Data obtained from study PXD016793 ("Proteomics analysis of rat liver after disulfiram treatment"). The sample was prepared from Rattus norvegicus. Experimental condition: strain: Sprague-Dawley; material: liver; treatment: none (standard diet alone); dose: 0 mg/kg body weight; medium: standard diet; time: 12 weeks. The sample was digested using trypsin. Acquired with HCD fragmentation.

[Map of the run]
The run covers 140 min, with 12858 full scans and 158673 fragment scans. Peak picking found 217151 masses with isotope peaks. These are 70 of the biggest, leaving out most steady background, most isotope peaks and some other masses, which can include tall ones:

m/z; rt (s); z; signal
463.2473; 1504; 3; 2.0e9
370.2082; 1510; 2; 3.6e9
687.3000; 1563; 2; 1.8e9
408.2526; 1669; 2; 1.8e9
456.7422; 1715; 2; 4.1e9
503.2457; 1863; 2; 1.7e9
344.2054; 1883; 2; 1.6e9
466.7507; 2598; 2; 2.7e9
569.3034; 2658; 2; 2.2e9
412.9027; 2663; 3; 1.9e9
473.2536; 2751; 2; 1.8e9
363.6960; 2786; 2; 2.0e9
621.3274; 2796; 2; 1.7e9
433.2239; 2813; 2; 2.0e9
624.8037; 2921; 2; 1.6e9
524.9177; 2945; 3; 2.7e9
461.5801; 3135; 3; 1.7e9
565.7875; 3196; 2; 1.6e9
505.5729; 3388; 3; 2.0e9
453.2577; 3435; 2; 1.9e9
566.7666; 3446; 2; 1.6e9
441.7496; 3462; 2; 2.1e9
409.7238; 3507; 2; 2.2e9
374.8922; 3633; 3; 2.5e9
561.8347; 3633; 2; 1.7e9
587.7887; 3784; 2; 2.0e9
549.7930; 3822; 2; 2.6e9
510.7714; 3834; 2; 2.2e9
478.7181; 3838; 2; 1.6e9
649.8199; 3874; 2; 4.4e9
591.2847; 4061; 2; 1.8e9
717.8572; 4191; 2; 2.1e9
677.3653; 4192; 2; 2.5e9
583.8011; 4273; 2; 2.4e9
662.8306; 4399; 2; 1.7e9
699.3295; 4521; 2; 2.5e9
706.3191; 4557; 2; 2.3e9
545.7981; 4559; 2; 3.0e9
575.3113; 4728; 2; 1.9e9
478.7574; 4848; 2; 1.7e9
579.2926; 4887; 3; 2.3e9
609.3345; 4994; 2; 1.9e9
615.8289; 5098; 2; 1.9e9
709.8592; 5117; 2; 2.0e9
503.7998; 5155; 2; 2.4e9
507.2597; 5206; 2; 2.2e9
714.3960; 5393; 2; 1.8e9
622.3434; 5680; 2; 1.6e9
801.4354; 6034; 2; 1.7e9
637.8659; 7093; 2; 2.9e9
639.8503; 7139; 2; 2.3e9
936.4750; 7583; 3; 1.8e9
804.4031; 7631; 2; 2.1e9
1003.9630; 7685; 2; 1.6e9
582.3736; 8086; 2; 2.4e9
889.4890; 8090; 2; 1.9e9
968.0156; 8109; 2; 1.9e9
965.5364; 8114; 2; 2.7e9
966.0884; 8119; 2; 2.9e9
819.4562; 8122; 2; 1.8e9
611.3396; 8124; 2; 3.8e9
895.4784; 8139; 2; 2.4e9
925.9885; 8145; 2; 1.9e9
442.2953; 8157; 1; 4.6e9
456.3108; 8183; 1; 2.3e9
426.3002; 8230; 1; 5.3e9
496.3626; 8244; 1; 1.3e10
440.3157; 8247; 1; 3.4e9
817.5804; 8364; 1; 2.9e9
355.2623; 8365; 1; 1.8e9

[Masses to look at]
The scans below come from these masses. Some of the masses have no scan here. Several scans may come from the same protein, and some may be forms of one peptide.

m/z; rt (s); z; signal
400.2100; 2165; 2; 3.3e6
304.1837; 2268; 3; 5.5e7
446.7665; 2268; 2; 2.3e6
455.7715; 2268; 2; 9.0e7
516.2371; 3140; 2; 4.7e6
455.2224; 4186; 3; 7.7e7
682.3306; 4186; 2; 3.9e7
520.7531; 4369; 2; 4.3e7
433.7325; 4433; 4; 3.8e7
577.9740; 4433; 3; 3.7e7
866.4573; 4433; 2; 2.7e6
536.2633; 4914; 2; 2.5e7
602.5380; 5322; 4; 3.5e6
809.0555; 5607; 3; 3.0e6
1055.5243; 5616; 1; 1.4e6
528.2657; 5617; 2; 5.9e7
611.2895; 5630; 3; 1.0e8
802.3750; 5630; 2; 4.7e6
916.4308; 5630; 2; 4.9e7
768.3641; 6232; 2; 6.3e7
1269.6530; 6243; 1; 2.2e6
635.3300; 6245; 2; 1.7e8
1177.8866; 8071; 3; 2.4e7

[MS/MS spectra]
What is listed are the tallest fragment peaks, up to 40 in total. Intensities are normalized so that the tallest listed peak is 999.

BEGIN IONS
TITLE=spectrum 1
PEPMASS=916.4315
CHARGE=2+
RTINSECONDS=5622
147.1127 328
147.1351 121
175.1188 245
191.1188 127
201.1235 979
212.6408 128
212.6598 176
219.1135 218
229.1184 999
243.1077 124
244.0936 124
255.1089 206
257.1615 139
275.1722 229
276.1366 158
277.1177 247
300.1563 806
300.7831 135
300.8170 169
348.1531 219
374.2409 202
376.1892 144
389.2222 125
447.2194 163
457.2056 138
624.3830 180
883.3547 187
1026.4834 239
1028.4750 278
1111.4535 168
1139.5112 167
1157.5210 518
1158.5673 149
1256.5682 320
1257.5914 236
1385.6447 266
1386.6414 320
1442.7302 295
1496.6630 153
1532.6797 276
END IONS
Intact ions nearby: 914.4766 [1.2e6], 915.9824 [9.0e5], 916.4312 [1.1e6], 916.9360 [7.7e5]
Annotation: y_1 (147.11) | y_2 (275.17) | y_3 (374.24) | y_5 (624.38) | y_8 (1028.48) | y_9 (1157.52) | y_11 (1385.64) | y_12 (1532.68) | b_2 (229.12) | b_3 (300.16) | b_4 (447.22) | y_2-18 (257.16) | y_9-18 (1139.51) | a_2 (201.12) | AF-28 internal (191.12) | AF internal (219.11) | FE internal (277.12) | AFE internal (348.15) | FEV internal (376.19) | y_11 13C (1386.64)
Call: DIAFEVEDC[Carbamidomethyl]EHIVQK
Match probability: 0.99

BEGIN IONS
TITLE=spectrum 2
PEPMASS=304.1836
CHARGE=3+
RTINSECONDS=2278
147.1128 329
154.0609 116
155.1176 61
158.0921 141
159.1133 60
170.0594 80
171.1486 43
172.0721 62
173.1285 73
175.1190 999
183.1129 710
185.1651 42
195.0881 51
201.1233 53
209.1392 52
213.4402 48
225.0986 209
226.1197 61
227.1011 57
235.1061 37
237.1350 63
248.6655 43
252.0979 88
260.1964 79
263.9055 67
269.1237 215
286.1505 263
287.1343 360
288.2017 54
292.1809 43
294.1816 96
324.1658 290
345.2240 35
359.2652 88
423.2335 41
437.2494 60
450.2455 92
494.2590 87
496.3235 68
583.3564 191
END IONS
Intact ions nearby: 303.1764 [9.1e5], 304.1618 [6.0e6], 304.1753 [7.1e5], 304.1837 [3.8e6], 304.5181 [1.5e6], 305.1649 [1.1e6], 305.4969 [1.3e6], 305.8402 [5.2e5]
Annotation: y_1 (147.11) | y_2 (260.20) | y_3 (359.27) | y_4 (496.32) | y_4^2 (248.67) | y_5 (583.36) | y_5^2 (292.18) | a_2 (201.12)
Call: EVVSHVIK
Match probability: 0.99

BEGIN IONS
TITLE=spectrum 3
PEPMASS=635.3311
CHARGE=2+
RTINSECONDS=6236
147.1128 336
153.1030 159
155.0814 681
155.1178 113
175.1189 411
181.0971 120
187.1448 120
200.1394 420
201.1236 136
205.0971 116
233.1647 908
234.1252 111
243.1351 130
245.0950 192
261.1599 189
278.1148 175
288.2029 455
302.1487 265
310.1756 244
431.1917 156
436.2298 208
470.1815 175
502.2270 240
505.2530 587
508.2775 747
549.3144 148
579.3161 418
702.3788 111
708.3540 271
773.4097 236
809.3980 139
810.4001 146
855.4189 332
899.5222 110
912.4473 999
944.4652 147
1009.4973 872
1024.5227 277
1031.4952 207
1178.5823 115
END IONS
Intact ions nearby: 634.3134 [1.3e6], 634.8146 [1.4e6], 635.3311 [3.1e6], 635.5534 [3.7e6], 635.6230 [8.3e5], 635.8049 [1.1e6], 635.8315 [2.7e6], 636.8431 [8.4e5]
Annotation: y_1 (147.11) | y_2 (310.18) | y_4 (508.28) | y_5 (579.32) | y_6 (708.35) | y_7 (855.42) | y_8 (912.45) | y_9 (1009.50) | y_9^2 (505.25) | b_2 (261.16) | a_2 (233.16) | PG internal (155.08) | GF internal (205.10) | PGF internal (302.15) | PGFE internal (431.19) | PGFEA internal (502.23)
Call: FLPGFEAPTYK
Match probability: 0.99
Likely also present: NIFHQNDTIYNFSSNGHLFNR, 4+, precursor 635.30. Ions: y_1 (175.12) | y_3 (436.23) | y_4 (549.31) | y_8 (944.47) | y_9 (1031.50)

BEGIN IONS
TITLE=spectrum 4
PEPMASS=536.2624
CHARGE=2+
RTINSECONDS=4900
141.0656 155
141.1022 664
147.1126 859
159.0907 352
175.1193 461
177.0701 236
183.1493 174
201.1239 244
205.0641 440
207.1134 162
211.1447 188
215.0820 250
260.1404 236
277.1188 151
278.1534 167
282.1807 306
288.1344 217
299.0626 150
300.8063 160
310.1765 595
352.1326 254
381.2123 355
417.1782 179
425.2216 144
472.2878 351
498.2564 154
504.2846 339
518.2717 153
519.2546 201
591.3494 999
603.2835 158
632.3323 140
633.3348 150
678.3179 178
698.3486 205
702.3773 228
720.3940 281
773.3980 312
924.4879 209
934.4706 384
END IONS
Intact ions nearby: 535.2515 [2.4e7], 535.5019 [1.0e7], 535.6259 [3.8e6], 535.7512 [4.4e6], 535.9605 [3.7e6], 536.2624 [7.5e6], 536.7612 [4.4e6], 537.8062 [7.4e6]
Annotation: y_1 (147.11) | y_2 (310.18) | y_3 (381.21) | y_5 (591.35) | y_6 (720.39) | y_8 (924.49) | b_2 (205.06) | b_3 (352.13) | y_6-18 (702.38) | b_2-64 (141.07) | b_3-64 (288.13) | b_4-64 (417.18) | b_7-64 (698.35) | a_2 (177.07) | PLA internal (282.18)
Call: M[Oxidation]GFEPLAYK
Match probability: 0.99

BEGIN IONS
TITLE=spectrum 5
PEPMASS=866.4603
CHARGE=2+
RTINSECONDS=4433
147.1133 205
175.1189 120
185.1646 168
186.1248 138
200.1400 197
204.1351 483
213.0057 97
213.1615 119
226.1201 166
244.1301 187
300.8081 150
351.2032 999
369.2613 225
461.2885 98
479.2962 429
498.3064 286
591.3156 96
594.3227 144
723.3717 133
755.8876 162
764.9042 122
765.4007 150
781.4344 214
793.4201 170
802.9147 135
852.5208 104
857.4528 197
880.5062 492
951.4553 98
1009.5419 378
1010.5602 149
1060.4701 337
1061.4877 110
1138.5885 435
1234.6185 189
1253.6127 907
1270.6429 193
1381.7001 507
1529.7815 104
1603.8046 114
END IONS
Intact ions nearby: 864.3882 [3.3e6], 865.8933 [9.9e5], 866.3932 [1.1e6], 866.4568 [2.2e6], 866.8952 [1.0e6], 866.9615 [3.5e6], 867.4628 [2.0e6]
Annotation: y_1 (147.11) | y_2 (204.14) | y_3 (351.20) | y_4 (479.30) | y_5 (594.32) | y_6 (723.37) | y_10 (1234.62) | b_2 (213.16) | b_3 (369.26) | b_4 (498.31) | b_6 (781.43) | b_7 (880.51) | b_8 (1009.54) | b_9 (1138.59) | b_10 (1253.61) | b_11 (1381.70) | b_12^2 (764.90) | y_2-18 (186.12) | y_4-18 (461.29) | b_12-18^2 (755.89) | a_2 (185.16) | p-18^2 (857.45) | DK internal (244.13) | b_12^2 13C (765.40)
Call: IVREPWVEEDKFGK
Match probability: 0.99

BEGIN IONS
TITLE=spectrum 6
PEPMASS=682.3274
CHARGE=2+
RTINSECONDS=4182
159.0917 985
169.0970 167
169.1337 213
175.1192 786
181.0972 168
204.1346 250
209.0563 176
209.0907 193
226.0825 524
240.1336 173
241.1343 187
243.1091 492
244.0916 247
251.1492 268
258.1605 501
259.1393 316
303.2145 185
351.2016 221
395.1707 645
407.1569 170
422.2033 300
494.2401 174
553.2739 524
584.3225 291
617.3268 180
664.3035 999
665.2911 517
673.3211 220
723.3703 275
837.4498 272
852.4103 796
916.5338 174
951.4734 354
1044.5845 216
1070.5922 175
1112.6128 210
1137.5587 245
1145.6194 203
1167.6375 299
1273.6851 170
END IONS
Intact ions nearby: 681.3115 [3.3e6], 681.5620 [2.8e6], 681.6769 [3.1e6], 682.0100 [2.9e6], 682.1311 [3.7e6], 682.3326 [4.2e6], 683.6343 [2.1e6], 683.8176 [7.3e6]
Compared with scan 5, this peptide measures about 368.27 Da lighter. The peaks in common include that scan's y_2, y_3 and y_6.
Annotation: y_2 (204.13) | y_3 (351.20) | y_6 (723.37) | y_7 (852.41) | y_8 (951.47) | y_9 (1137.56) | b_2-18 (209.09) | b_3-18 (395.17) | b_4-18 (494.24) | p-18^2 (673.32) | imm. W (159.09)
Call: EPWVEEDKFGK
Match probability: 0.99

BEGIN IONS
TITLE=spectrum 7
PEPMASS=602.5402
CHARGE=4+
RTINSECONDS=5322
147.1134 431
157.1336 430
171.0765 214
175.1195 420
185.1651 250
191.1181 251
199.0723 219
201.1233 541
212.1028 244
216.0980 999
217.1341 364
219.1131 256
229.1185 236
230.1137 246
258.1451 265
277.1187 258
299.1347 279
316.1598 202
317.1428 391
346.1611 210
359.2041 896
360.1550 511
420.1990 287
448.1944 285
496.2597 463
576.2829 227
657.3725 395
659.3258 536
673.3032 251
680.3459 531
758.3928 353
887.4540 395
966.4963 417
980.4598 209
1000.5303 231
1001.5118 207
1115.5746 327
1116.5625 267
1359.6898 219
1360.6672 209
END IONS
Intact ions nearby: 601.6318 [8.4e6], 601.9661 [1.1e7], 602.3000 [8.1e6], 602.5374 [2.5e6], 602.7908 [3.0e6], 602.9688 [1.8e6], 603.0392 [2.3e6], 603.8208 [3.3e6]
Annotation: nothing assigned
Call: no confident match

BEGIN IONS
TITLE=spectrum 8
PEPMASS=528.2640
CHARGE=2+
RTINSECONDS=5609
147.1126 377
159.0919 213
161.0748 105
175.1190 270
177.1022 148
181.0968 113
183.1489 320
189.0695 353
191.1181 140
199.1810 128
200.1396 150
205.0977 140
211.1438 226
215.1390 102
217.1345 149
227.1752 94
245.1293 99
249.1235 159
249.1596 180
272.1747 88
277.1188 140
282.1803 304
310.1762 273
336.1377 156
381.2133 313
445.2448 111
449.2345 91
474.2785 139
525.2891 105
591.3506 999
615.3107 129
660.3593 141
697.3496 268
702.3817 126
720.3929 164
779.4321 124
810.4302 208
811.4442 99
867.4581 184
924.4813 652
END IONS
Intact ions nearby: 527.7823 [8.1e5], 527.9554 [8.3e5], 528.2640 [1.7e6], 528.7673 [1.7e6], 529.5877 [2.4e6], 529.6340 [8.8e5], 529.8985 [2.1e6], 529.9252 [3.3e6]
Against scan 4, this peptide measures about 16.00 Da lighter. The peaks in common include scan 4's y_1, y_2, y_3, y_5, y_6 and y_8. Shifted by that mass: that scan's b_2 to 189.07, b_3 to 336.14.
Annotation: y_1 (147.11) | y_2 (310.18) | y_3 (381.21) | y_5 (591.35) | y_6 (720.39) | y_7 (867.46) | y_8 (924.48) | b_2 (189.07) | b_3 (336.14) | y_6-18 (702.38) | a_2 (161.07) | GF-28 internal (177.10) | PL-28 internal (183.15) | GF internal (205.10) | PL internal (211.14) | FE-28 internal (249.12) | FE internal (277.12) | PLA internal (282.18) | PLAY internal (445.24)
Call: MGFEPLAYK
Match probability: 0.99

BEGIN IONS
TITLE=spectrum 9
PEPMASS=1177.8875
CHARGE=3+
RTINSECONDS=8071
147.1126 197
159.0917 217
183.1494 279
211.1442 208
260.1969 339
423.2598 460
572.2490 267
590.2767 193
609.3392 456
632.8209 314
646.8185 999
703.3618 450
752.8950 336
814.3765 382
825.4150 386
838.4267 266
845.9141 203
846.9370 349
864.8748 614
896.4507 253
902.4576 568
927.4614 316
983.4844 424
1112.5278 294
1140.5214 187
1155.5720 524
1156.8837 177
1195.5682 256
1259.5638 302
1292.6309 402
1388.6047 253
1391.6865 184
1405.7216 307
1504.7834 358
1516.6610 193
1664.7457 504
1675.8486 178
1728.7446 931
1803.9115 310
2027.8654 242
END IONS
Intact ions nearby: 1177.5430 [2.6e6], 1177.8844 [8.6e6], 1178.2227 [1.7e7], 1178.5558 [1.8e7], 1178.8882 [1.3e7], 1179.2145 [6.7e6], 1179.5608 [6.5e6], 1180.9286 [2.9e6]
Annotation: y_1 (147.11) | y_2 (260.20) | y_3 (423.26) | y_4 (609.34) | y_6 (825.42) | y_7 (896.45) | y_8 (983.48) | y_9 (1112.53) | y_10 (1259.56) | y_11 (1388.60) | y_12 (1516.66) | y_14 (1728.74) | y_14^2 (864.87) | y_17 (2027.87) | b_2 (211.14) | b_5 (572.25) | b_7 (814.38) | b_8 (927.46) | b_10 (1155.57) | b_11 (1292.63) | b_11^2 (646.82) | b_12 (1405.72) | b_12^2 (703.36) | b_13 (1504.78) | b_13^2 (752.90) | b_15 (1675.85) | b_15^2 (838.43) | b_16 (1803.91) | b_16^2 (902.46) | y_10-64 (1195.57) | y_14-64 (1664.75) | a_2 (183.15) | imm. W (159.09)
Call: LPSC[Carbamidomethyl]NLEIIDHIVGNQPDQEM[Oxidation]ESASEWYLK
Match probability: 0.95

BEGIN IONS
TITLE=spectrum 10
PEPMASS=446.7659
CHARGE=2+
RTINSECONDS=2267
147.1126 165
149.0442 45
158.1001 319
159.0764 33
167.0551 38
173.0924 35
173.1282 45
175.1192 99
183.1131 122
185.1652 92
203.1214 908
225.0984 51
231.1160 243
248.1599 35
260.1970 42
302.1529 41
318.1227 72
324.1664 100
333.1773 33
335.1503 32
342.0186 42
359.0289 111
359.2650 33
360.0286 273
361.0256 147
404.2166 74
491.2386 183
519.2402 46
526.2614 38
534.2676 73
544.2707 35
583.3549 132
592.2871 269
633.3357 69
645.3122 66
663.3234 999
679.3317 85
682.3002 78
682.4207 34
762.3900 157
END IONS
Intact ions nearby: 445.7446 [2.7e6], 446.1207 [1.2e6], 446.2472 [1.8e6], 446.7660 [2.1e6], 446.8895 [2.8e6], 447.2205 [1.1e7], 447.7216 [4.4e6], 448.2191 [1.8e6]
Annotation: y_1 (147.11) | y_2 (260.20) | y_3 (359.27) | y_5 (583.35) | y_6 (682.42) | b_5 (534.27) | b_6 (633.34) | a_2 (183.11)
Call: [Glu->pyro-Glu]-EVVSHVIK
Match probability: 0.35
Not ruled out: something else (prob. 0.65)

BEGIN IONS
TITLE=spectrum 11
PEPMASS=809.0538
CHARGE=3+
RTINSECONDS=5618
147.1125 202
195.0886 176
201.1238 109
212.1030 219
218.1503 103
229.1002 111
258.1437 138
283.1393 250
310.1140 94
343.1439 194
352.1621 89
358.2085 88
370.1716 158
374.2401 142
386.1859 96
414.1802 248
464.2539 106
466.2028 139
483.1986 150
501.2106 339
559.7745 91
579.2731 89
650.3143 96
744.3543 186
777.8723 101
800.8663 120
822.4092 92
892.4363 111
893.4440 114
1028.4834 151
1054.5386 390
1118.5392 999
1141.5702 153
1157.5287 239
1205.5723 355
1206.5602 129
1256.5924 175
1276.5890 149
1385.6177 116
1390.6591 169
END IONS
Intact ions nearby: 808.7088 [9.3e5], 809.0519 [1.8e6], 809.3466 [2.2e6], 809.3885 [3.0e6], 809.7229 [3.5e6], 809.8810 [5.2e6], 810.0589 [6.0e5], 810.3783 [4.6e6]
Relative to scan 1, the neutral mass is about 593.29 Da heavier. Recurring here: that scan's y_1, y_3, y_8, y_9 and y_11. Shifted by that mass: that scan's b_2 to 822.41 (b_8 here), b_3 to 893.44 (b_9 here).
Annotation: y_1 (147.11) | y_3 (374.24) | y_8 (1028.48) | y_9 (1157.53) | y_9^2 (579.27) | y_10 (1256.59) | y_11 (1385.62) | y_19^3 (744.35) | b_2 (195.09) | b_3 (310.11) | b_5 (466.20) | b_8 (822.41) | b_9 (893.44) | y_2-17 (258.14)
Call: HGDGVKDIAFEVEDC[Carbamidomethyl]EHIVQK
Match probability: 0.99

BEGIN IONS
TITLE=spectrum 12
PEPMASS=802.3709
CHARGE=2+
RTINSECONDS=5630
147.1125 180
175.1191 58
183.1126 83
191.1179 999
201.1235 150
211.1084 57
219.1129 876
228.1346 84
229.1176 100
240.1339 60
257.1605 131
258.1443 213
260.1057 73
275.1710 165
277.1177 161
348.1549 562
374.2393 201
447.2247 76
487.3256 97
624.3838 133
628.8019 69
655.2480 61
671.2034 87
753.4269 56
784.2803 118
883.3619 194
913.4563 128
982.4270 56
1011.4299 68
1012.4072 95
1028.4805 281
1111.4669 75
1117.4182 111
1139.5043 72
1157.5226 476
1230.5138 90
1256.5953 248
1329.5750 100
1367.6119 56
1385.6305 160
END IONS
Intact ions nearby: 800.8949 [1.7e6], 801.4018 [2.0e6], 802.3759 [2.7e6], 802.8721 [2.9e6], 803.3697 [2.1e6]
Against scan 1, this peptide measures about 228.12 Da lighter. The two peak together, so the shorter may have broken off the longer in the ion source. The peaks in common include scan 1's y_1, y_2, y_3, y_5, y_8, y_9 and y_11.
Annotation: y_1 (147.11) | y_2 (275.17) | y_3 (374.24) | y_4 (487.33) | y_5 (624.38) | y_6 (753.43) | y_7 (913.46) | y_8 (1028.48) | y_9 (1157.52) | y_10 (1256.60) | y_10^2 (628.80) | y_11 (1385.63) | b_2 (219.11) | b_3 (348.15) | b_4 (447.22) | b_9 (1117.42) | b_10 (1230.51) | b_11 (1329.58) | y_2-18 (257.16) | y_2-17 (258.14) | y_9-18 (1139.50) | y_11-18 (1367.61) | a_2 (191.12) | EV-28 internal (201.12) | EV-18 internal (211.11) | VQ internal (228.13) | EV internal (229.12) | FE internal (277.12)
Call: AFEVEDC[Carbamidomethyl]EHIVQK
Match probability: 0.99

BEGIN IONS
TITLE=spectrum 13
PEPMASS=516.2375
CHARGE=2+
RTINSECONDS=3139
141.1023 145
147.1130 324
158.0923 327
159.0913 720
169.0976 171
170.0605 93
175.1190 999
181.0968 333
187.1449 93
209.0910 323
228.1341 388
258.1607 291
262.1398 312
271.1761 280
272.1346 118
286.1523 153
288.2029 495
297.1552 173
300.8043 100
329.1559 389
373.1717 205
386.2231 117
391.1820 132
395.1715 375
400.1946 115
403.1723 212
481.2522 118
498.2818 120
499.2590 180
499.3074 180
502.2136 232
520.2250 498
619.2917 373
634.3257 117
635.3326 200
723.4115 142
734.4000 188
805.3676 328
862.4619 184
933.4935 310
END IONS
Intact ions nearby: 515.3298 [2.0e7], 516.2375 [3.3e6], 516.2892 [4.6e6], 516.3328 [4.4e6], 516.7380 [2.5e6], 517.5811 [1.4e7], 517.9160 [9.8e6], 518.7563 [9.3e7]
Compared with scan 6, the neutral mass is about 332.18 Da lighter. Shifted by that mass: that scan's y_6 to 391.18 (y_3 here), y_7 to 520.23 (y_4 here), y_8 to 619.29 (y_5 here), y_9 to 805.37 (y_6 here).
Annotation: y_1 (147.11) | y_2 (262.14) | y_3 (391.18) | y_4 (520.23) | y_5 (619.29) | y_6 (805.37) | y_3-18 (373.17) | y_4-18 (502.21) | b_2-18 (209.09) | b_3-18 (395.17) | imm. W (159.09)
Call: EPWVEEDK
Match probability: 0.99

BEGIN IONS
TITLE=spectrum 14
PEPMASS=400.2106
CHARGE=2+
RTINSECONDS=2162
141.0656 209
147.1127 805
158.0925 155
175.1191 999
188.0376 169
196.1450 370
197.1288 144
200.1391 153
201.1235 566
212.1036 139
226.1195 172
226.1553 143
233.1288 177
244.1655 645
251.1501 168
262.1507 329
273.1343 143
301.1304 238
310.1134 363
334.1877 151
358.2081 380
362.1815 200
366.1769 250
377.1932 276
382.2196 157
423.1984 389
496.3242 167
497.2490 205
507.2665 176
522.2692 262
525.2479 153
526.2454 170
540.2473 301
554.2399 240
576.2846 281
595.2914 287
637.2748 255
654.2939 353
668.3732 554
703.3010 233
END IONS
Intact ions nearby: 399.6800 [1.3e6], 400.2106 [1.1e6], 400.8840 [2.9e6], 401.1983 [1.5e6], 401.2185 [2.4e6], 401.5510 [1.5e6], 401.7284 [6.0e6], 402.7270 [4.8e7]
Annotation: y_1 (147.11) | y_4 (496.32) | y_6 (668.37) | b_5 (554.24) | a_5 (526.25)
Call: MGDHLVK
Match probability: 0.95

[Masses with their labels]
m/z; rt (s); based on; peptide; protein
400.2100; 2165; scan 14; MGDHLVK; Hpd
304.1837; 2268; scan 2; EVVSHVIK; Hpd
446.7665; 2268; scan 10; [Glu->pyro-Glu]-EVVSHVIK (only a guess); Hpd, if the peptide is right
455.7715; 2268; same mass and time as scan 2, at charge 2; EVVSHVIK; Hpd
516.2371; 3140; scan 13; EPWVEEDK; Hpd
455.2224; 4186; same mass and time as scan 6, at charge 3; EPWVEEDKFGK; Hpd
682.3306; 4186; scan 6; EPWVEEDKFGK; Hpd
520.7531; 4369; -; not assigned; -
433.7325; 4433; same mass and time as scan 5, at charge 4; IVREPWVEEDKFGK; Hpd
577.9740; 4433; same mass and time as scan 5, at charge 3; IVREPWVEEDKFGK; Hpd
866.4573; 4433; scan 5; IVREPWVEEDKFGK; Hpd
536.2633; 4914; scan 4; M[Oxidation]GFEPLAYK; Hpd
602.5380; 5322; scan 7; not assigned; -
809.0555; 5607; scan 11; HGDGVKDIAFEVEDC[Carbamidomethyl]EHIVQK; Hpd
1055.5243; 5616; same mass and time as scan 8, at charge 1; MGFEPLAYK; Hpd
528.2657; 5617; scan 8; MGFEPLAYK; Hpd
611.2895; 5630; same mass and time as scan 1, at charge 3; DIAFEVEDC[Carbamidomethyl]EHIVQK; Hpd
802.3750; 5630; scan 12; AFEVEDC[Carbamidomethyl]EHIVQK; Hpd
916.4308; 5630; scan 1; DIAFEVEDC[Carbamidomethyl]EHIVQK; Hpd
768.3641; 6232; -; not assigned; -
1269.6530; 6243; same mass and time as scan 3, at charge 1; FLPGFEAPTYK; Hpd
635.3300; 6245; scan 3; FLPGFEAPTYK; Hpd
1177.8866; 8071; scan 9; LPSC[Carbamidomethyl]NLEIIDHIVGNQPDQEM[Oxidation]ESASEWYLK; Hpd

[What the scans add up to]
- Scans 1, 2, 3, 4, 5, 6, 8, 9, 11, 12, 13 and 14: 11 peptides of 4-hydroxyphenylpyruvate dioxygenase (Hpd, P32755). These scans cover residues 40-48, 56-63, 82-109, 117-130, 156-166 and 173-202 of its 393 residues. Scan 10 may belong here too.